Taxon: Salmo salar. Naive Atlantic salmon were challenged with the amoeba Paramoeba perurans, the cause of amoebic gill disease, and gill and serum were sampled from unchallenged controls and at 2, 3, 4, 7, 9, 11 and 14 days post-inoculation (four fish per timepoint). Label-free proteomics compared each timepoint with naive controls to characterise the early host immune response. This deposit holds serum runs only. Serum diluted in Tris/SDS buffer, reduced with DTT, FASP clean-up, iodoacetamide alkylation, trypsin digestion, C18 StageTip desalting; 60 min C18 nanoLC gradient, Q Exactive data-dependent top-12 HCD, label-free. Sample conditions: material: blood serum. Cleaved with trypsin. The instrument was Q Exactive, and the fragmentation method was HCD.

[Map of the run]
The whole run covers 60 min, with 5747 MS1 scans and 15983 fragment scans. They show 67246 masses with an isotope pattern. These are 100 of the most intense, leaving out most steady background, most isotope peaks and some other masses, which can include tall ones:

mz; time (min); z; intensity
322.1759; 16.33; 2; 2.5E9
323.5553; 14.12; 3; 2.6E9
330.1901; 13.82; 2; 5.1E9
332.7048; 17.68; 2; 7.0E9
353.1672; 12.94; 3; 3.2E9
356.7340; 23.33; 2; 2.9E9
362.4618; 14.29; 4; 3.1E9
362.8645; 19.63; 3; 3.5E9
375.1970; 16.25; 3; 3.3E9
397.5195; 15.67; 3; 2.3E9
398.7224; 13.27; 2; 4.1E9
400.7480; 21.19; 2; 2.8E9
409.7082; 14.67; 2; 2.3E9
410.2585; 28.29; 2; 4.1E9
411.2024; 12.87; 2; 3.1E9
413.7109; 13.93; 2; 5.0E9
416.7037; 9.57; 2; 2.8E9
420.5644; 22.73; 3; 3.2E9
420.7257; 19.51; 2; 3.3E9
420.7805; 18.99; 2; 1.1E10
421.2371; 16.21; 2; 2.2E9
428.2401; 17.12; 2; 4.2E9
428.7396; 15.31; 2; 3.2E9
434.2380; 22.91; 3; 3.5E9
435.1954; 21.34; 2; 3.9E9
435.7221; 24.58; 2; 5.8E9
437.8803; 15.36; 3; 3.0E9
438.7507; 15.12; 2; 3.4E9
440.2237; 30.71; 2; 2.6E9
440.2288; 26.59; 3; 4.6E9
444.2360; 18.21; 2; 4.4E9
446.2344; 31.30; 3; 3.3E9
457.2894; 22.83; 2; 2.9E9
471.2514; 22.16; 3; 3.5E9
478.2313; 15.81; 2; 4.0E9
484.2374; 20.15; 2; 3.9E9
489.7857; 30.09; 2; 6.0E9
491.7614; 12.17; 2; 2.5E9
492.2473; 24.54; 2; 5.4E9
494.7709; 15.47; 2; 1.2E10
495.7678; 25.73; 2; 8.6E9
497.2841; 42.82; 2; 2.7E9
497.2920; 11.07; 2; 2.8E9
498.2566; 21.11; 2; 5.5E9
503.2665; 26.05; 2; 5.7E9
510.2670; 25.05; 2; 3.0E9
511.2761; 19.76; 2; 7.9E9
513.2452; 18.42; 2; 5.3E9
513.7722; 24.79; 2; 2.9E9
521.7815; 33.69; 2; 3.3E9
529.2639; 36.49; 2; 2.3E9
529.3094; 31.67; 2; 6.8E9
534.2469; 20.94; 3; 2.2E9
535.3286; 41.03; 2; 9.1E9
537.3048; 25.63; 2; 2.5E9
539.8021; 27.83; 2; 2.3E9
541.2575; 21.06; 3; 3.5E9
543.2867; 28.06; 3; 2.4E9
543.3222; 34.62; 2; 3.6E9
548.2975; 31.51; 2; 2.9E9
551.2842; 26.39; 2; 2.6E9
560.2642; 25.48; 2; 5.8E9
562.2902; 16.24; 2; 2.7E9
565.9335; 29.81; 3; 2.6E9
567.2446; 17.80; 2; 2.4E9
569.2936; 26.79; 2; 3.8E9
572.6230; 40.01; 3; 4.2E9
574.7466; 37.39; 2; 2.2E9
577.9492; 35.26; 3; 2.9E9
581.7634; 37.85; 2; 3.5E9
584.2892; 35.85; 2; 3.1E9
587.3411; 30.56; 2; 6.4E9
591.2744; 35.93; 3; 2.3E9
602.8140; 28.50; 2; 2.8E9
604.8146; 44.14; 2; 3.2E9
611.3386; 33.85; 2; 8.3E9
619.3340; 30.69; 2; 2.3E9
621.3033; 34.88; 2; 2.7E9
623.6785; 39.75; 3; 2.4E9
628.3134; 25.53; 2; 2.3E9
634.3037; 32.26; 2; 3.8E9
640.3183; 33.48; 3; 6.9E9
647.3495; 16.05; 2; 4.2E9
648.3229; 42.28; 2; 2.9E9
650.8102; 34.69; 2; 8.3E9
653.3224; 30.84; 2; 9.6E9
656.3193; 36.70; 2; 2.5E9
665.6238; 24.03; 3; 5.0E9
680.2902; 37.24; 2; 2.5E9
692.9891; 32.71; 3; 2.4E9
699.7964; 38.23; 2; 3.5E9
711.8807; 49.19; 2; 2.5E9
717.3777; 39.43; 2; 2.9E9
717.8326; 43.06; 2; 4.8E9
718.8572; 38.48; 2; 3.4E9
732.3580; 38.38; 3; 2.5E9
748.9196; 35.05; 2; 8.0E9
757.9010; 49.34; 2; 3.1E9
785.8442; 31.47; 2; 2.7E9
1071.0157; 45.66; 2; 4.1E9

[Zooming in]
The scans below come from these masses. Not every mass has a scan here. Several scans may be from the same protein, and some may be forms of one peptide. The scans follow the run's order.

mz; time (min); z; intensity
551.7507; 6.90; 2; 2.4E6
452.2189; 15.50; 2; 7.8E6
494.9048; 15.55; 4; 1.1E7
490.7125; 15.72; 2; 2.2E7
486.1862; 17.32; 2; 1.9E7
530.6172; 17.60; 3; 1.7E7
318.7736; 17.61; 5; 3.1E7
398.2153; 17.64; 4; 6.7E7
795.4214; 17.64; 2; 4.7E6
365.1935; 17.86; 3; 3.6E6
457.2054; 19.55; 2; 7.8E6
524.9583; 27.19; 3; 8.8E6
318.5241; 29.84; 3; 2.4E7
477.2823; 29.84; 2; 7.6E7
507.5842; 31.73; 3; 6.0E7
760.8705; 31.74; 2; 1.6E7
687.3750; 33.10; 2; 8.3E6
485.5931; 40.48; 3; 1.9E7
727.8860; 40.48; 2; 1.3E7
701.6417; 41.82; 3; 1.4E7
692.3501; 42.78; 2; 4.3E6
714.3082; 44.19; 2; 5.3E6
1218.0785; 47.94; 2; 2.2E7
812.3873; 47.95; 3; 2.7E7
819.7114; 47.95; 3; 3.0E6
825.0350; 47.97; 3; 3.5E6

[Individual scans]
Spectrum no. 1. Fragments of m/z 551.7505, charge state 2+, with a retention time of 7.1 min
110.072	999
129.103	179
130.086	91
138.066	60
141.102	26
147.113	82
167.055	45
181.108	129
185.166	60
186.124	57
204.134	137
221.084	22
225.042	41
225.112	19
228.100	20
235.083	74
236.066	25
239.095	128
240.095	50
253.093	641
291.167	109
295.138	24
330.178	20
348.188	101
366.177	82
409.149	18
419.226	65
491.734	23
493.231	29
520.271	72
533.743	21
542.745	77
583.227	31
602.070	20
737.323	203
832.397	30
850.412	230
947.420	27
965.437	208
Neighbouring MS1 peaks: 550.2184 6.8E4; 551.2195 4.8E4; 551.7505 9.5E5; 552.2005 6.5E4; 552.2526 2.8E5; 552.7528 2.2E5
Peptide call: HDIGC(+57.02)TAGSGK, 99%
From: LOW QUALITY PROTEIN: complement C3 (LOC106586139, A0A1S3PMF1)
Marked peaks: 110.072 = imm(H); 129.103 = y1-H2O; 130.086 = y1-NH3; 147.113 = y1; 186.124 = y2-H2O; 204.134 = y2; 235.083 = b2-H2O; 253.093 = b2; 291.167 = y3; 330.178 = y4-H2O; 348.188 = y4; 366.177 = b3; 419.226 = y5; 520.271 = y6; 542.745 = precursor-H2O^2; 583.227 = b5; 737.323 = y8; 832.397 = y9-H2O; 850.412 = y9; 947.420 = y10-H2O; 965.437 = y10

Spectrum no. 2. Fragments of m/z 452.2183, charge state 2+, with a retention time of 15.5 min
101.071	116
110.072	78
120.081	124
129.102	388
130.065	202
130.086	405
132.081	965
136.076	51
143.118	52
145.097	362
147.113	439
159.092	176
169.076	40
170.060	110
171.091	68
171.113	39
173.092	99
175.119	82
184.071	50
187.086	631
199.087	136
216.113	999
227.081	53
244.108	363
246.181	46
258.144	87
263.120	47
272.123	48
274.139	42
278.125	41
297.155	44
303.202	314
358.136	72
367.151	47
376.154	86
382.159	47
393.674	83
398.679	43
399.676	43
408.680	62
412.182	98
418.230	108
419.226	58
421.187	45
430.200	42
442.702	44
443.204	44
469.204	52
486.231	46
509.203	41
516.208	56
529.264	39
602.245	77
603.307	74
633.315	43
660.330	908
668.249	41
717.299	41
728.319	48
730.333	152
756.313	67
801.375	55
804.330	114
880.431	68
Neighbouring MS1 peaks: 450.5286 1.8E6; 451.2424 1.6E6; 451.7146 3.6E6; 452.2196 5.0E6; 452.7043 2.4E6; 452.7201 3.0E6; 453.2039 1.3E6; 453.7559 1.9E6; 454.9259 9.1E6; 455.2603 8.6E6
Peptide call: GWGGQDGVK, 99%
From: LOW QUALITY PROTEIN: complement C3 (LOC106586139, A0A1S3PMF1)
Marked peaks: 101.071 = imm(Q); 129.102 = y1-H2O; 130.086 = y1-NH3; 147.113 = y1; 159.092 = imm(W); 216.113 = a2; 244.108 = b2; 246.181 = y2; 272.123 = DGV internal; 303.202 = y3; 358.136 = GGQD internal; 418.230 = y4; 529.264 = y5-NH3; 603.307 = y6; 660.330 = y7

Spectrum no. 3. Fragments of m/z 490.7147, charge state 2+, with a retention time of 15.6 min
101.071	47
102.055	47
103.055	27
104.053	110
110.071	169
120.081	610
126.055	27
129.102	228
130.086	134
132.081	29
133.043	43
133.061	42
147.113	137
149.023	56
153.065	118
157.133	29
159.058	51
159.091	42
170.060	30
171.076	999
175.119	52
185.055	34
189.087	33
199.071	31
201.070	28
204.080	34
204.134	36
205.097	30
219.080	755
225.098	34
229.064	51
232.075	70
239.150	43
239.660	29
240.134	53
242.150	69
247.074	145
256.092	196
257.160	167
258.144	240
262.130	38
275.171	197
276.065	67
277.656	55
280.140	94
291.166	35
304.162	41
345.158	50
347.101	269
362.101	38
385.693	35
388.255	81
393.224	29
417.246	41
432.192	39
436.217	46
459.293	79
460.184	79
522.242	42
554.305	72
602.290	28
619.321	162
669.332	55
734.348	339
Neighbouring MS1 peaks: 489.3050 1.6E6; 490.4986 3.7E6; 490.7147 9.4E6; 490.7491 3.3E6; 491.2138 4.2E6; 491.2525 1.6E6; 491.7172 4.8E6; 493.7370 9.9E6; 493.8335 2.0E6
Peptide call: DMDC(+57.02)AIQK, 90%
From: LOW QUALITY PROTEIN: complement C3 (LOC106586139, A0A1S3PMF1)
Marked peaks: 101.071 = imm(Q); 104.053 = imm(M); 129.102 = y1-H2O; 130.086 = y1-NH3; 133.043 = imm(C(cam)); 147.113 = y1; 219.080 = a2; 229.064 = b2-H2O; 247.074 = b2; 257.160 = y2-H2O; 258.144 = y2-NH3; 275.171 = y2; 345.158 = C(+57.02)AI internal; 347.101 = DC(+57.02)A internal; 362.101 = b3; 388.255 = y3; 459.293 = y4; 460.184 = DC(+57.02)AI internal; 602.290 = y5-NH3; 619.321 = y5; 734.348 = y6

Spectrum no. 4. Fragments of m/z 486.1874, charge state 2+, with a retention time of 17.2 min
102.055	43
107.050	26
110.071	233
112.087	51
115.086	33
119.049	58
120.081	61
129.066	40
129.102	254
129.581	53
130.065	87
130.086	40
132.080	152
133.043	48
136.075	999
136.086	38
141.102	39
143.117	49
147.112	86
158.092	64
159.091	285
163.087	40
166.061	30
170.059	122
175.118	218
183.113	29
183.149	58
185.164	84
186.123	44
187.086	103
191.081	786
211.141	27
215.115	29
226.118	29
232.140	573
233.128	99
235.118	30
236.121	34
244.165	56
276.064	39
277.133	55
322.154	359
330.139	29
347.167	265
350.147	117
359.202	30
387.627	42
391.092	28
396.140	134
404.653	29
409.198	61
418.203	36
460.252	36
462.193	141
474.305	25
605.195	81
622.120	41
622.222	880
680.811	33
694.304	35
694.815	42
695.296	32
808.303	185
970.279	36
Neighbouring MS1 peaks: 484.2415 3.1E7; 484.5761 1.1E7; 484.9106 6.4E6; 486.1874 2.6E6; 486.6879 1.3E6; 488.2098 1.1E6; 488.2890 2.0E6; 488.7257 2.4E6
Peptide call: YWC(+57.02)DDGR, 99%
From: lysozyme (LYSC2, B5XA65)
Marked peaks: 112.087 = imm(R-NH3); 133.043 = imm(C(cam)); 136.075 = imm(Y); 158.092 = y1-NH3; 159.091 = imm(W); 175.118 = y1; 215.115 = y2-NH3; 232.140 = y2; 276.064 = C(+57.02)D internal; 322.154 = a2; 330.139 = y3-NH3; 347.167 = y3; 350.147 = b2; 391.092 = C(+57.02)DD internal; 396.140 = y6-NH3^2; 404.653 = y6^2; 462.193 = y4; 605.195 = y5-NH3; 622.222 = y5; 808.303 = y6

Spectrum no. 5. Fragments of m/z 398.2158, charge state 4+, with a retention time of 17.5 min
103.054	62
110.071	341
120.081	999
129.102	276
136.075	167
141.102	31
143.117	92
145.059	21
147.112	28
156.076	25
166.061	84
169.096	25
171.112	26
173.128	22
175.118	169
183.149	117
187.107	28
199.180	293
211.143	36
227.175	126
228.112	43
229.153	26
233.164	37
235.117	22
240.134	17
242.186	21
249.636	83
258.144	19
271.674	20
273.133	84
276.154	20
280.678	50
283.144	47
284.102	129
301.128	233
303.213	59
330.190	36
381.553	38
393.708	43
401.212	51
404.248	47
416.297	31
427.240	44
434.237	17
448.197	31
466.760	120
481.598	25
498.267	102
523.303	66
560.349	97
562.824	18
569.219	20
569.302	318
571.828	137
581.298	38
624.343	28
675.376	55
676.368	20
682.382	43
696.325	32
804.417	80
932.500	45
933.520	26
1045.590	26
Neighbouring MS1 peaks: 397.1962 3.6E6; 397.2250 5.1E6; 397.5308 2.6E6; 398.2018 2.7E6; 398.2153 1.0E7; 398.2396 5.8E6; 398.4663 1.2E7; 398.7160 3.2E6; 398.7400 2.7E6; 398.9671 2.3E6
Peptide call: FYHPLKEDGSLKR, 99%
From: LOW QUALITY PROTEIN: complement C3 (LOC106586139, A0A1S3PMF1)
Marked peaks: 110.071 = imm(H); 120.081 = imm(F); 136.075 = imm(Y); 145.059 = GS internal; 175.118 = y1; 183.149 = PL-CO internal; 211.143 = PL internal; 235.117 = HP internal; 240.134 = KE-H2O internal; 242.186 = LK internal; 258.144 = KE internal; 271.674 = y5-H2O^2; 273.133 = YH-CO internal; 280.678 = y5^2; 283.144 = a2; 301.128 = YH internal; 303.213 = y2; 381.553 = y10^3; 393.708 = precursor-H2O^4; 416.297 = y3; 427.240 = y11^3; 448.197 = b3; 466.760 = y8^2; 481.598 = y12^3; 523.303 = y9^2; 560.349 = y5; 562.824 = y10-H2O^2; 571.828 = y10^2; 675.376 = y6; 804.417 = y7; 1045.590 = y9
Looks chimeric with: IIAPPER [z=2] - 227.175 = b2; 401.212 = y3; 498.267 = y4; 569.302 = y5; 682.382 = y6

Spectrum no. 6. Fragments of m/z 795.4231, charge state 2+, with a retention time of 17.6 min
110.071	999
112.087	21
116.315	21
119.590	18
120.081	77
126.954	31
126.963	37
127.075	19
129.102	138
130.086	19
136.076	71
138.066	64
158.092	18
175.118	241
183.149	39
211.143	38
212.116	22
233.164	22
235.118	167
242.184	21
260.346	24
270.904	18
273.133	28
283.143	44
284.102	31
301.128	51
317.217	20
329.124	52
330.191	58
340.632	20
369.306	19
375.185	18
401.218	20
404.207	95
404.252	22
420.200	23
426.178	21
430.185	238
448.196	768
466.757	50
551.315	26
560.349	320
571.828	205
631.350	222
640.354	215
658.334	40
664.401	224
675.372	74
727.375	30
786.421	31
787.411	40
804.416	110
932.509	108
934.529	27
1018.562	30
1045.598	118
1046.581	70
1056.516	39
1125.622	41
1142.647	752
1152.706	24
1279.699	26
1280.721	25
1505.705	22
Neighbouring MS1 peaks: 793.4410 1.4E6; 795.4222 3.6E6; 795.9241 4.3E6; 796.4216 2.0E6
The same neutral mass as scan 5, in a different charge state and at about the same time. Shared peaks include scan 5's b3, y1, y5, y6, y7, y8^2, y9 and y10^2.
Peptide call: FYHPLKEDGSLKR, 99%
From: LOW QUALITY PROTEIN: complement C3 (LOC106586139, A0A1S3PMF1)
Marked peaks: 110.071 = imm(H); 112.087 = imm(R-NH3); 120.081 = imm(F); 136.076 = imm(Y); 158.092 = y1-NH3; 175.118 = y1; 183.149 = PL-CO internal; 211.143 = PL internal; 235.118 = HP internal; 242.184 = LK internal; 273.133 = YH-CO internal; 283.143 = a2; 301.128 = YH internal; 420.200 = a3; 430.185 = b3-H2O; 448.196 = b3; 466.757 = y8^2; 560.349 = y5; 571.828 = y10^2; 631.350 = y11-H2O^2; 640.354 = y11^2; 658.334 = b5; 675.372 = y6; 786.421 = b6; 804.416 = y7; 932.509 = y8; 1045.598 = y9; 1125.622 = y10-NH3; 1142.647 = y10; 1279.699 = y11

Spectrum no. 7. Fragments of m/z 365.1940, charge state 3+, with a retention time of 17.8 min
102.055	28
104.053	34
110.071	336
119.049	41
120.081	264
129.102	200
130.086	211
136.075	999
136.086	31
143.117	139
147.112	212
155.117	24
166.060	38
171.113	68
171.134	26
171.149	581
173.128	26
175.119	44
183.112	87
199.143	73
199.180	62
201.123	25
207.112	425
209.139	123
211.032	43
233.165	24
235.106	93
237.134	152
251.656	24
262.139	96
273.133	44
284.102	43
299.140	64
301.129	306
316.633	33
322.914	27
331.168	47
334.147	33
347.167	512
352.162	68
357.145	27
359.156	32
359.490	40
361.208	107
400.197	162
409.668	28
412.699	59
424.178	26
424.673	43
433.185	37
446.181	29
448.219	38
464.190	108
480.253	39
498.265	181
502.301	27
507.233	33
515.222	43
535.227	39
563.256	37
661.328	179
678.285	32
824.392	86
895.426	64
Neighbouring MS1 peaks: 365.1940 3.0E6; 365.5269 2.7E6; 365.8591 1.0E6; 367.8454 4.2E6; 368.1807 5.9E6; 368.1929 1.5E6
Peptide call: VVAYYHVDK, 99%
From: LOW QUALITY PROTEIN: complement C3 (LOC106586139, A0A1S3PMF1)
Marked peaks: 110.071 = imm(H); 129.102 = y1-H2O; 130.086 = y1-NH3; 136.075 = imm(Y); 143.117 = VA-CO internal; 147.112 = y1; 171.113 = VA internal; 171.149 = a2; 199.143 = b2; 207.112 = AY-CO internal; 209.139 = HV-CO internal; 235.106 = AY internal; 237.134 = HV internal; 262.139 = y2; 273.133 = YH-CO internal; 301.129 = YH internal; 331.168 = y5^2; 352.162 = HVD internal; 361.208 = y3; 400.197 = YHV internal; 412.699 = y6^2; 448.219 = y7^2; 464.190 = YYH internal; 480.253 = y4-H2O; 498.265 = y4; 515.222 = YHVD internal; 535.227 = AYYH internal; 563.256 = YYHV internal; 661.328 = y5; 824.392 = y6; 895.426 = y7

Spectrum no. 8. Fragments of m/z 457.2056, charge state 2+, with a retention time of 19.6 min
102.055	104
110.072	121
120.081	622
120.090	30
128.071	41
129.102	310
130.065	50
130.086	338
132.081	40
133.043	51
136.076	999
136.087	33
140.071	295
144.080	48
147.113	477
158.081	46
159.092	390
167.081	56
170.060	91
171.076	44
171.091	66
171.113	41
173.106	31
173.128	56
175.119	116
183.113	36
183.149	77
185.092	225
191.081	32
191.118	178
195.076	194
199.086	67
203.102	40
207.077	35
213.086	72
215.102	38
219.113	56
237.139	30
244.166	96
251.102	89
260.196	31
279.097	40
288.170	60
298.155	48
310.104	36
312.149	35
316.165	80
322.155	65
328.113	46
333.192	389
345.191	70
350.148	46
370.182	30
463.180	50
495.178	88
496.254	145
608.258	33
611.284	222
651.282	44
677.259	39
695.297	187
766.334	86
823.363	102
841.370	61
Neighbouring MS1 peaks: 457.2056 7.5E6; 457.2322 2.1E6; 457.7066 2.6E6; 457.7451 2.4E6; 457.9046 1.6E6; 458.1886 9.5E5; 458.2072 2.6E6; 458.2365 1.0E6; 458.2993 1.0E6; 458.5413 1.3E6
Peptide call: FASLC(+57.02)C(+57.02)R, 99%
From: a variant or close relative of Ladderlectin (LOC106590962, A0ABM3EDF1)
Marked peaks: 120.081 = imm(F); 133.043 = imm(C(cam)); 175.119 = y1; 191.118 = a2; 219.113 = b2; 495.178 = y3; 695.297 = y5; 766.334 = y6

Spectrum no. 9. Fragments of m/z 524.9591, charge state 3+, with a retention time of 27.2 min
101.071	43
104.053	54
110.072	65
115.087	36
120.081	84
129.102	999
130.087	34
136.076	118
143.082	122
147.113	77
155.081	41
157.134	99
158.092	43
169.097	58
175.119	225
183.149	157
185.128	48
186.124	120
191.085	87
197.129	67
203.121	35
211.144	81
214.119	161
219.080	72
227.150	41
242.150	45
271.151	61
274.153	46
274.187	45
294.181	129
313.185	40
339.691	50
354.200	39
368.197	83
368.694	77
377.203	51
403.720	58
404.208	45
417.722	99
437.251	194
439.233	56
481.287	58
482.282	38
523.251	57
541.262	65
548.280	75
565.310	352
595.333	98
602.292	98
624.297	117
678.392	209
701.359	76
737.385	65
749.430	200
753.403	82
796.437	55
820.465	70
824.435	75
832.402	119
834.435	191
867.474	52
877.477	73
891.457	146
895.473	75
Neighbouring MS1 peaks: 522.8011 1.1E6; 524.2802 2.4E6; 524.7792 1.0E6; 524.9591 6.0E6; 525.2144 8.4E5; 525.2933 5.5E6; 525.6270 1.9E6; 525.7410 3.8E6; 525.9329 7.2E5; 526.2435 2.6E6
Peptide call: GGRPLNTGAALQYVR, 99%
From: Collagen alpha-3(VI) chain isoform X1 (LOC106586061, A0ABM3DYG7)
Marked peaks: 101.071 = imm(Q); 136.076 = imm(Y); 158.092 = y1-NH3; 175.119 = y1; 271.151 = b3; 274.187 = y2; 313.185 = ALQ internal; 339.691 = b7-H2O^2; 368.694 = b8-NH3^2; 377.203 = b8^2; 403.720 = b9-H2O^2; 404.208 = b9-NH3^2; 437.251 = y3; 439.233 = b10-H2O^2; 481.287 = b5; 548.280 = y4-NH3; 565.310 = y4; 595.333 = b6; 678.392 = y5; 749.430 = y6; 753.403 = b8; 796.437 = a9; 820.465 = y7; 824.435 = b9; 867.474 = a10; 895.473 = b10

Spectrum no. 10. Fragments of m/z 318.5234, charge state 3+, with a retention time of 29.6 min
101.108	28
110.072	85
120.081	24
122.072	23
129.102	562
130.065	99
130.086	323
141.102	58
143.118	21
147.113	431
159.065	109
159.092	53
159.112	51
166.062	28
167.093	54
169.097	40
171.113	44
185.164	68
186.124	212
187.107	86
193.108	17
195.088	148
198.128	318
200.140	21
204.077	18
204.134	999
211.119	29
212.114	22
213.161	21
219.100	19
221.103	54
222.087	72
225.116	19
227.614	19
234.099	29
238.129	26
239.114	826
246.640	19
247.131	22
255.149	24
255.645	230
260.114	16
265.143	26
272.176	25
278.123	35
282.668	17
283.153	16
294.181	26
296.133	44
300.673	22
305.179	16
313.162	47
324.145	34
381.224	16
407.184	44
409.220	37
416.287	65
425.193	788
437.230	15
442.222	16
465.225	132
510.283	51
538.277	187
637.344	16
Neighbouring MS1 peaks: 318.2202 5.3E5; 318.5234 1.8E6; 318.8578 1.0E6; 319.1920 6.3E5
Peptide call: THWLVLGK, 99%
From: LOW QUALITY PROTEIN: complement C3 (LOC106586139, A0A1S3PMF1)
Marked peaks: 101.108 = imm(K); 110.072 = imm(H); 129.102 = y1-H2O; 130.086 = y1-NH3; 143.118 = LG-CO internal; 147.113 = y1; 159.092 = imm(W); 159.112 = y3^2; 171.113 = LG internal; 185.164 = LV-CO internal; 186.124 = y2-H2O; 187.107 = y2-NH3; 204.134 = y2; 211.119 = a2; 213.161 = LV internal; 221.103 = b2-H2O; 239.114 = b2; 324.145 = HW internal; 407.184 = b3-H2O; 416.287 = y4; 425.193 = b3; 437.230 = HWL internal; 510.283 = a4; 538.277 = b4; 637.344 = b5

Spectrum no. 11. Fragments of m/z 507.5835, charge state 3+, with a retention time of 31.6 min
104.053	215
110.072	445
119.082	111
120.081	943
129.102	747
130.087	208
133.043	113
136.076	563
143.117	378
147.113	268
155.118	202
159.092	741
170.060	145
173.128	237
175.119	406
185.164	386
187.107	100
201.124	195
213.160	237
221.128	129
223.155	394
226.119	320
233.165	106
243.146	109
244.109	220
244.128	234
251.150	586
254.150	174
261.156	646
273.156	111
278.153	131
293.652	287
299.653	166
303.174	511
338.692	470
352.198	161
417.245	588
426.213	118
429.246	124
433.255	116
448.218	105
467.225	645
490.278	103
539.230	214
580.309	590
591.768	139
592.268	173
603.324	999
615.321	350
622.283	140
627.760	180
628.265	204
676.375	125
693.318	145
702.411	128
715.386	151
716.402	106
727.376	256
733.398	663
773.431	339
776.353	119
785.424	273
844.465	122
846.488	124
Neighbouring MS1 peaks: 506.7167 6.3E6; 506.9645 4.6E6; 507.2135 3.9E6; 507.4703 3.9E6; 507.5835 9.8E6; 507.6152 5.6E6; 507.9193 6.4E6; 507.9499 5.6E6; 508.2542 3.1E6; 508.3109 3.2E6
Peptide call: KADGSYATFLYER, 99%
From: LOW QUALITY PROTEIN: complement C3 (LOC106586139, A0A1S3PMF1)
Marked peaks: 120.081 = imm(F); 136.076 = imm(Y); 175.119 = y1; 467.225 = y3; 580.309 = y4; 622.283 = b6; 693.318 = b7; 727.376 = y5; 776.353 = b8-H2O

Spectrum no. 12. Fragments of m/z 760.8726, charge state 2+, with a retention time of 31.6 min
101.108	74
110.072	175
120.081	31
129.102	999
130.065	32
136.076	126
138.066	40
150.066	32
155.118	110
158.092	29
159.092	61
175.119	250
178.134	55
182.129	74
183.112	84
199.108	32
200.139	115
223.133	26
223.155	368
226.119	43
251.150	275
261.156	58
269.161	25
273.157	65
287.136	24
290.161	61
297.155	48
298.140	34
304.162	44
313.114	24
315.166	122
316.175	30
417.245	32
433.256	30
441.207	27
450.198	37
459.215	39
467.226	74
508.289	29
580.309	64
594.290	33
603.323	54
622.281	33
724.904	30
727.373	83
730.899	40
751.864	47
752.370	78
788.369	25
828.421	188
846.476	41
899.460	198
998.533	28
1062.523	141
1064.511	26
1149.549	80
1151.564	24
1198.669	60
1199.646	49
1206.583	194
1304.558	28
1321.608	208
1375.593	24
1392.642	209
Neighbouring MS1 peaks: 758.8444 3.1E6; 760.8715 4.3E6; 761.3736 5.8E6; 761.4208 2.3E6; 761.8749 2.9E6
Same neutral mass as scan 11, at another charge and at about the same time. Shared peaks include that scan's b6, y1, y3, y4 and y5.
Peptide call: KADGSYATFLYER, 99%
From: LOW QUALITY PROTEIN: complement C3 (LOC106586139, A0A1S3PMF1)
Marked peaks: 101.108 = a1; 120.081 = imm(F); 136.076 = imm(Y); 158.092 = y1-NH3; 175.119 = y1; 182.129 = b2-H2O; 183.112 = b2-NH3; 200.139 = b2; 287.136 = y2-NH3; 297.155 = b3-H2O; 298.140 = b3-NH3; 304.162 = y2; 315.166 = b3; 441.207 = b5-H2O; 450.198 = y3-NH3; 459.215 = b5; 467.226 = y3; 580.309 = y4; 594.290 = a6; 622.281 = b6; 727.373 = y5; 751.864 = precursor-H2O^2; 752.370 = precursor-H2O^2 13C; 828.421 = y6; 899.460 = y7; 1062.523 = y8; 1149.549 = y9; 1206.583 = y10; 1321.608 = y11; 1392.642 = y12

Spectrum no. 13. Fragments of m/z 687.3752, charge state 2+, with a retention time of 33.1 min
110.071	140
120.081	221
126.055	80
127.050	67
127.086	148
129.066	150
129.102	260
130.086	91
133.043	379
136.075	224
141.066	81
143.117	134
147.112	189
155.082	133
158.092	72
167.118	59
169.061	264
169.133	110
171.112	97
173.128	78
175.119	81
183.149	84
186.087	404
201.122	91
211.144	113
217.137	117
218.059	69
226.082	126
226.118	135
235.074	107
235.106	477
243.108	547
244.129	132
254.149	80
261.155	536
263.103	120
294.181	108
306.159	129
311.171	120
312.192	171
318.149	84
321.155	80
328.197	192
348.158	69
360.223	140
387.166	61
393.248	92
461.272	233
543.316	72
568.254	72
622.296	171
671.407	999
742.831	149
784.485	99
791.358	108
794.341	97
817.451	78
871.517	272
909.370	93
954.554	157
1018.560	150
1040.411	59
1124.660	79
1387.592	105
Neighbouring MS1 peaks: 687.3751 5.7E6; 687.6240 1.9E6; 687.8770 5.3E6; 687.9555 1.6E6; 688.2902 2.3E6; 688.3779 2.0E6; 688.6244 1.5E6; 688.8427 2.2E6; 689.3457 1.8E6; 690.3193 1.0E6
Peptide call: GQGLM(+15.99)SLPLTVNK, 99%
From: LOW QUALITY PROTEIN: complement C3 (LOC106586139, A0A1S3PMF1)
Marked peaks: 129.102 = y1-H2O; 130.086 = y1-NH3; 143.117 = GL-CO internal; 147.112 = y1; 158.092 = a2; 169.061 = b2-NH3; 171.112 = GL internal; 173.128 = SL-CO internal; 183.149 = LP-CO internal; 186.087 = b2; 201.122 = SL internal; 211.144 = LP internal; 226.082 = b3-NH3; 235.074 = M(+15.99)S internal; 243.108 = b3; 244.129 = y2-NH3; 261.155 = y2; 294.181 = PLT-H2O internal; 312.192 = PLT internal; 318.149 = GLM(+15.99) internal; 348.158 = LM(+15.99)S internal; 360.223 = y3; 461.272 = y4; 671.407 = y6; 784.485 = y7; 871.517 = y8; 954.554 = y9-CH4SO; 1018.560 = y9; 1124.660 = y11-CH4SO

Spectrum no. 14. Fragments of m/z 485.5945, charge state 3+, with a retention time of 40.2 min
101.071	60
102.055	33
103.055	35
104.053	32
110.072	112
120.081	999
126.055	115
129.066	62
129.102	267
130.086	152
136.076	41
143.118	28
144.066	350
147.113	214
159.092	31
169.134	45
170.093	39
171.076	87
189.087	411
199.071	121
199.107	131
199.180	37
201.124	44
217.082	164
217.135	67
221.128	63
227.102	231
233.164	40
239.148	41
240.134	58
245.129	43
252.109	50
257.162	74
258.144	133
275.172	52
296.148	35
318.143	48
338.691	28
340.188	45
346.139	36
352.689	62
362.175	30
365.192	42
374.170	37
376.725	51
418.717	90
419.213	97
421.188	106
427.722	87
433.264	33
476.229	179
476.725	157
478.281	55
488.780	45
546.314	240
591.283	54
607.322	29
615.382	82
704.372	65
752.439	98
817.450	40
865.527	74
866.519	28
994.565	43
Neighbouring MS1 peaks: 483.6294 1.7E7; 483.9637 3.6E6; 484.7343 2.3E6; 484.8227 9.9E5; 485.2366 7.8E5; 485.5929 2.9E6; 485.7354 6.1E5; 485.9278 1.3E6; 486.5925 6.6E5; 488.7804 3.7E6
Peptide call: DTFPEIHNLLQK, 99%
From: LOW QUALITY PROTEIN: complement C3 (LOC106586139, A0A1S3PMF1)
Marked peaks: 101.071 = imm(Q); 102.055 = imm(E); 110.072 = imm(H); 120.081 = imm(F); 129.102 = y1-H2O; 130.086 = y1-NH3; 147.113 = y1; 189.087 = a2; 199.071 = b2-H2O; 199.107 = PE-CO internal; 217.082 = b2; 217.135 = FP-CO internal; 227.102 = PE internal; 245.129 = FP internal; 252.109 = HN internal; 257.162 = y2-H2O; 258.144 = y2-NH3; 275.172 = y2; 340.188 = PEI internal; 346.139 = b3-H2O; 365.192 = IHN internal; 374.170 = FPE internal; 376.725 = y6^2; 433.264 = y7^2; 478.281 = IHNL internal; 488.780 = y8-H2O^2; 546.314 = y9^2; 615.382 = y5; 704.372 = PEIHNL internal; 752.439 = y6; 865.527 = y7; 994.565 = y8

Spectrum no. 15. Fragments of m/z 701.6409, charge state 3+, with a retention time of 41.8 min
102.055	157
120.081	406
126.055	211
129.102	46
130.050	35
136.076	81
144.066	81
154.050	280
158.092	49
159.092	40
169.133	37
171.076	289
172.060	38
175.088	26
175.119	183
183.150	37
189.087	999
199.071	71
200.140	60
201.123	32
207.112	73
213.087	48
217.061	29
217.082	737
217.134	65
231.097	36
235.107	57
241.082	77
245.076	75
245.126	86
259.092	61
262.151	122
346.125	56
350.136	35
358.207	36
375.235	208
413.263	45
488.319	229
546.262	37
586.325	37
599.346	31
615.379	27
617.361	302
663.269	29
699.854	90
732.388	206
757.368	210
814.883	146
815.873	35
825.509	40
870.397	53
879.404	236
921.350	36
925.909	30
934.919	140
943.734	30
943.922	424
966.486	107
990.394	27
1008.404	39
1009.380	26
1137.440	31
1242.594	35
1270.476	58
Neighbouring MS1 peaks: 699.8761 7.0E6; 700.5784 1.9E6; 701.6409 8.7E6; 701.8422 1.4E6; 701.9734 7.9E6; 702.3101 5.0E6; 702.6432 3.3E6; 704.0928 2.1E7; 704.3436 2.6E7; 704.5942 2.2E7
Peptide call: SEEEDDRFESFDEIISR, 99%
From: LOW QUALITY PROTEIN: complement C3 (LOC106586139, A0A1S3PMF1)
Marked peaks: 102.055 = imm(E); 120.081 = imm(F); 158.092 = y1-NH3; 175.119 = y1; 189.087 = a2; 199.071 = b2-H2O; 201.123 = IS internal; 207.112 = SF-CO internal; 217.082 = b2; 231.097 = EE-CO internal; 235.107 = SF internal; 241.082 = EE-H2O internal; 245.076 = ED internal; 245.126 = y2-NH3; 259.092 = EE internal; 262.151 = y2; 346.125 = b3; 350.136 = SFD internal; 358.207 = y3-NH3; 375.235 = y3; 488.319 = y4; 599.346 = y5-H2O; 617.361 = y5; 699.854 = y11^2; 732.388 = y6; 757.368 = y12^2; 814.883 = y13^2; 870.397 = y14-H2O^2; 879.404 = y14^2; 934.919 = y15-H2O^2; 943.922 = y15^2; 966.486 = y8; 1137.440 = b9; 1242.594 = y10

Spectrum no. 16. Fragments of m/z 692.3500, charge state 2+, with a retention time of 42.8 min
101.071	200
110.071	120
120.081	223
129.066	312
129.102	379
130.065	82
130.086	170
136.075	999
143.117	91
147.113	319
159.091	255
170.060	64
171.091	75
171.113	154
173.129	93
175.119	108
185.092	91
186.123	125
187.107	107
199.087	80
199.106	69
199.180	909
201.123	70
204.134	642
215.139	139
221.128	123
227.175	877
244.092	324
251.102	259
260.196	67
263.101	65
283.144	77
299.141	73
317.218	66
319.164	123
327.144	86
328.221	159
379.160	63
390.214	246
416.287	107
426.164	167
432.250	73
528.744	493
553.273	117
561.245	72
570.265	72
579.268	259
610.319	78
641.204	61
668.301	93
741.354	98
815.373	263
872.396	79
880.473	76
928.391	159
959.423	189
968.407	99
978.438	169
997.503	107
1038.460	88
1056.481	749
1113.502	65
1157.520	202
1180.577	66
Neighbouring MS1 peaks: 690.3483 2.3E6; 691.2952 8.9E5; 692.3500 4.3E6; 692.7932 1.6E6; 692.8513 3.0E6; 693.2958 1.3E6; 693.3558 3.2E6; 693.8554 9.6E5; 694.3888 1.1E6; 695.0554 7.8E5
Peptide call: ILTPSMMGDVLGK, carrying a sodium ion in place of a proton (+21.982 Da) at an undetermined site, 90%
From: LOW QUALITY PROTEIN: complement C3 (LOC106586139, A0A1S3PMF1)
Marked peaks: 129.102 = y1-H2O; 130.086 = y1-NH3; 143.117 = LG-CO internal; 147.113 = y1; 171.113 = LG internal; 185.092 = PS internal; 186.123 = y2-H2O; 187.107 = y2-NH3; 199.106 = TP internal; 199.180 = a2; 204.134 = y2; 215.139 = LT internal; 227.175 = b2; 317.218 = y3; 328.221 = b3; 416.287 = y4; 528.744 = y10^2; 570.265 = y11-H2O^2; 579.268 = y11^2; 610.319 = y6; 641.204 = PSMMGD(+21.98) internal; 741.354 = y7; 872.396 = y8; 959.423 = y9; 968.407 = b9; 1038.460 = y10-H2O; 1056.481 = y10; 1157.520 = y11; 1180.577 = b11

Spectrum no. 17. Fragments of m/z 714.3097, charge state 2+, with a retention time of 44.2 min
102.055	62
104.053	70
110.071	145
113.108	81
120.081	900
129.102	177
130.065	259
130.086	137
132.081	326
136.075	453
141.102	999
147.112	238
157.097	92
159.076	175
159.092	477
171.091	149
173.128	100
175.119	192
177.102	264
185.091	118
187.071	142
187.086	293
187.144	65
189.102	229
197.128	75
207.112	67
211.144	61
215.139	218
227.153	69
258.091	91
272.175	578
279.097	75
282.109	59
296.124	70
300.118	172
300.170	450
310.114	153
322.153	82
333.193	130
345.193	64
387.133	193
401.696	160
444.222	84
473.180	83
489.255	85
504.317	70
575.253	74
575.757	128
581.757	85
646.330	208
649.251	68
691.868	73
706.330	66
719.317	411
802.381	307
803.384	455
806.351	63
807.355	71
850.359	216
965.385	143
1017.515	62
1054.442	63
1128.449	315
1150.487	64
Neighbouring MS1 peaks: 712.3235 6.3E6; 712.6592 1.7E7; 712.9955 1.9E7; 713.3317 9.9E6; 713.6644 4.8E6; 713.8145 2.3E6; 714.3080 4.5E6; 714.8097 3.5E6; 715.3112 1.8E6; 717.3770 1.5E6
Peptide call: LWYDMPC(+57.02)EWK, 99%
From: a variant or close relative of Ladderlectin (LOC106590962, A0ABM3EDF1)
Marked peaks: 102.055 = imm(E); 104.053 = imm(M); 129.102 = y1-H2O; 130.086 = y1-NH3; 136.075 = imm(Y); 147.112 = y1; 159.092 = imm(W); 272.175 = a2; 300.170 = b2; 333.193 = y2; 387.133 = PC(+57.02)E internal; 444.222 = y3-H2O; 649.251 = y9-NH3^2; 719.317 = y5; 806.351 = b6; 850.359 = y6; 965.385 = y7; 1128.449 = y8

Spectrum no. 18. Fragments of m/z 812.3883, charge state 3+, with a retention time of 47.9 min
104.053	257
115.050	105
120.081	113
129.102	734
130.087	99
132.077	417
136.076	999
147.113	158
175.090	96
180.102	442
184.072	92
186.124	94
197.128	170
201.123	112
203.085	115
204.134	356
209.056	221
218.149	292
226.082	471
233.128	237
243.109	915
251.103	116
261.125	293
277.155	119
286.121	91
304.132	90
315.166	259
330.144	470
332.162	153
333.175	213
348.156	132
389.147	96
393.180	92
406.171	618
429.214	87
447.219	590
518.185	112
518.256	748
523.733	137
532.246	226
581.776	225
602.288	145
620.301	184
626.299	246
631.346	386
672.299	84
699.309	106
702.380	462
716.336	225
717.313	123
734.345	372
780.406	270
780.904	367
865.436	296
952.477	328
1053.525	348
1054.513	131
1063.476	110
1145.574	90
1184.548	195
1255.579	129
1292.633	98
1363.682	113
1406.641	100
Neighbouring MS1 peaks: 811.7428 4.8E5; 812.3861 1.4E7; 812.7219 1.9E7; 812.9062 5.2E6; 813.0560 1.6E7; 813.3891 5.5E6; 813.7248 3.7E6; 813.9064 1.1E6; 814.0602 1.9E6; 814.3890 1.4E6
Peptide call: NQYLTNPYSVAMTSYALANEGK, 99%
From: LOW QUALITY PROTEIN: complement C3 (LOC106586139, A0A1S3PMF1)
Marked peaks: 104.053 = imm(M); 129.102 = y1-H2O; 130.087 = y1-NH3; 136.076 = imm(Y); 147.113 = y1; 175.090 = AM-CO internal; 186.124 = y2-H2O; 203.085 = AM internal; 204.134 = y2; 226.082 = b2-NH3; 233.128 = PY-CO internal; 243.109 = b2; 251.103 = YS internal; 261.125 = PY internal; 277.155 = YL internal; 286.121 = AMT-H2O internal; 304.132 = AMT internal; 315.166 = y3-H2O; 330.144 = PYS-H2O internal; 333.175 = y3; 348.156 = PYS internal; 389.147 = b3-NH3; 406.171 = b3; 429.214 = y4-H2O; 447.219 = y4; 518.256 = y5; 602.288 = b5-H2O; 620.301 = b5; 631.346 = y6; 702.380 = y7; 716.336 = b6-H2O; 717.313 = b6-NH3; 734.345 = b6; 865.436 = y8; 952.477 = y9; 1053.525 = y10; 1063.476 = b9-H2O; 1184.548 = y11; 1255.579 = y12

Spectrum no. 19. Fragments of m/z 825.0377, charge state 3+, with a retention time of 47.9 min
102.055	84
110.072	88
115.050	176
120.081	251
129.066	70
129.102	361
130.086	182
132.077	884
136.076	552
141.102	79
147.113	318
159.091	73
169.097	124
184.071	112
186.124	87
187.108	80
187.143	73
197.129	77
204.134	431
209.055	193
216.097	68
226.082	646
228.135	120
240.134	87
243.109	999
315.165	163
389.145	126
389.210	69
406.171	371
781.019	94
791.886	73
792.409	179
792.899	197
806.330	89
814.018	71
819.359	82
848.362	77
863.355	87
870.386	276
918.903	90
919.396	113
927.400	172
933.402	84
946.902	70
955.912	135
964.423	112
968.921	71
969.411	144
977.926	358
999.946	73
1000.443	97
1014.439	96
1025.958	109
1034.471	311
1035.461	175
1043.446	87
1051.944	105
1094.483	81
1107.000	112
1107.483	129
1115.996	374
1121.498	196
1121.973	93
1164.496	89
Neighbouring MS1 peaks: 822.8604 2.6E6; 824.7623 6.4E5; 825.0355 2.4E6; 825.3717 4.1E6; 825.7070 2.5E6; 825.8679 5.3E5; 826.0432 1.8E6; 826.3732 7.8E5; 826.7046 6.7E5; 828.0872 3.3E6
Peptide call: NQYLTNPYSVAMTSYALANEGK plus a calcium ion in place of two protons (+37.947 Da), site not determined, 40%; other, 60%
From: LOW QUALITY PROTEIN: complement C3 (LOC106586139, A0A1S3PMF1), if the peptide is right
Marked peaks: 129.102 = y1-H2O; 130.086 = y1-NH3; 136.076 = imm(Y); 147.113 = y1; 186.124 = y2-H2O; 187.108 = y2-NH3; 204.134 = y2; 216.097 = TN internal; 226.082 = b2-NH3; 243.109 = b2; 389.145 = b3-NH3; 406.171 = b3; 819.359 = precursor-NH3^3; 870.386 = y16^2; 918.903 = y17-NH3^2; 927.400 = y17^2; 968.921 = y18-H2O^2; 969.411 = y18-NH3^2; 977.926 = y18^2; 1025.958 = y19-NH3^2; 1034.471 = y19^2; 1107.000 = y20-H2O^2; 1107.483 = y20-NH3^2; 1115.996 = y20^2

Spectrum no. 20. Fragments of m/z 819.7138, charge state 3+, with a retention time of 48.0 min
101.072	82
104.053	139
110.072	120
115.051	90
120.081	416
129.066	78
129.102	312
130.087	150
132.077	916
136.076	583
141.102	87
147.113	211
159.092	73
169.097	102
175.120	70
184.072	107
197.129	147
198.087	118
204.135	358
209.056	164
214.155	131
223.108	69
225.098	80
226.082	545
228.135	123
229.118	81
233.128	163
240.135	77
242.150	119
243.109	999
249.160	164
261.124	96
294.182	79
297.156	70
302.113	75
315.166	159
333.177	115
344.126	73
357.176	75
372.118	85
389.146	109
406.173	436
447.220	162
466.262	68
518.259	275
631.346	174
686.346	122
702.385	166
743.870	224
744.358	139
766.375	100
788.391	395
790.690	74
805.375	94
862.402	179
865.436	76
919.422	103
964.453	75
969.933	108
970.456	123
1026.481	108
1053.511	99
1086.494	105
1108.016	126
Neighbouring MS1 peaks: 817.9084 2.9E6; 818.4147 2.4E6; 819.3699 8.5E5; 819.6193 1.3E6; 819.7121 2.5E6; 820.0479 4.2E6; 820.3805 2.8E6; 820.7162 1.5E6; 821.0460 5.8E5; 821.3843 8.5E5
Peptide call: unassigned

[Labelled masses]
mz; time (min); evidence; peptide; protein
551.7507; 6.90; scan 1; HDIGC(+57.02)TAGSGK; LOW QUALITY PROTEIN: complement C3 (A0A1S3PMF1)
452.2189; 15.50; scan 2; GWGGQDGVK; LOW QUALITY PROTEIN: complement C3 (A0A1S3PMF1)
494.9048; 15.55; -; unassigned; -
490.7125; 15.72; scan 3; DMDC(+57.02)AIQK; LOW QUALITY PROTEIN: complement C3 (A0A1S3PMF1)
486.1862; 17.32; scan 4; YWC(+57.02)DDGR; LYSC2
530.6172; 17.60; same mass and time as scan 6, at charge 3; FYHPLKEDGSLKR; LOW QUALITY PROTEIN: complement C3 (A0A1S3PMF1)
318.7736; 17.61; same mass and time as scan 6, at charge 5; FYHPLKEDGSLKR; LOW QUALITY PROTEIN: complement C3 (A0A1S3PMF1)
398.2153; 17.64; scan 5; FYHPLKEDGSLKR; LOW QUALITY PROTEIN: complement C3 (A0A1S3PMF1)
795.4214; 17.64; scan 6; FYHPLKEDGSLKR; LOW QUALITY PROTEIN: complement C3 (A0A1S3PMF1)
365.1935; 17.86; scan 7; VVAYYHVDK; LOW QUALITY PROTEIN: complement C3 (A0A1S3PMF1)
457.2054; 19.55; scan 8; FASLC(+57.02)C(+57.02)R; a variant or close relative of Ladderlectin (A0ABM3EDF1)
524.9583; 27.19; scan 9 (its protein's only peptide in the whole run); GGRPLNTGAALQYVR; Collagen alpha-3(VI) chain isoform X1 (A0ABM3DYG7) (rests on one peptide)
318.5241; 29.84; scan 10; THWLVLGK; LOW QUALITY PROTEIN: complement C3 (A0A1S3PMF1)
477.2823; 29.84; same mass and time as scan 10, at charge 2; THWLVLGK; LOW QUALITY PROTEIN: complement C3 (A0A1S3PMF1)
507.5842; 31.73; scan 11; KADGSYATFLYER; LOW QUALITY PROTEIN: complement C3 (A0A1S3PMF1)
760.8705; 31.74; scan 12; KADGSYATFLYER; LOW QUALITY PROTEIN: complement C3 (A0A1S3PMF1)
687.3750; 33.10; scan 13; GQGLM(+15.99)SLPLTVNK; LOW QUALITY PROTEIN: complement C3 (A0A1S3PMF1)
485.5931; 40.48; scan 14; DTFPEIHNLLQK; LOW QUALITY PROTEIN: complement C3 (A0A1S3PMF1)
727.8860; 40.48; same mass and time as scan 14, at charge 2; DTFPEIHNLLQK; LOW QUALITY PROTEIN: complement C3 (A0A1S3PMF1)
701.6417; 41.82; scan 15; SEEEDDRFESFDEIISR; LOW QUALITY PROTEIN: complement C3 (A0A1S3PMF1)
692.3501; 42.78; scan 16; ILTPSMMGDVLGK plus a sodium ion in place of a proton (+21.982 Da), site not determined; LOW QUALITY PROTEIN: complement C3 (A0A1S3PMF1)
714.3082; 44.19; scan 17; LWYDMPC(+57.02)EWK; a variant or close relative of Ladderlectin (A0ABM3EDF1)
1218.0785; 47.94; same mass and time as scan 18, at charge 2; NQYLTNPYSVAMTSYALANEGK; LOW QUALITY PROTEIN: complement C3 (A0A1S3PMF1)
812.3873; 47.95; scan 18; NQYLTNPYSVAMTSYALANEGK; LOW QUALITY PROTEIN: complement C3 (A0A1S3PMF1)
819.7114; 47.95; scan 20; unassigned; -
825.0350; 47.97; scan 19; NQYLTNPYSVAMTSYALANEGK with a calcium ion in place of two protons (+37.947 Da) (unlocalised) (only a guess); LOW QUALITY PROTEIN: complement C3 (A0A1S3PMF1), if the peptide is right

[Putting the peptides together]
- Scans 1, 2, 3, 5, 6, 7, 10, 11, 12, 13, 14, 15, 16 and 18: 12 peptides of LOW QUALITY PROTEIN: complement C3 (LOC106586139, A0A1S3PMF1). These scans cover residues 307-318, 508-520, 528-536, 615-625, 737-753, 773-780, 906-914, 1047-1059, 1110-1122, 1164-1185, 1200-1207 and 1478-1490 of its 1649 residues. Scan 19 may belong here too.
- Scans 8 and 17: 2 peptides of Ladderlectin (LOC106590962, A0ABM3EDF1) or of its close relatives.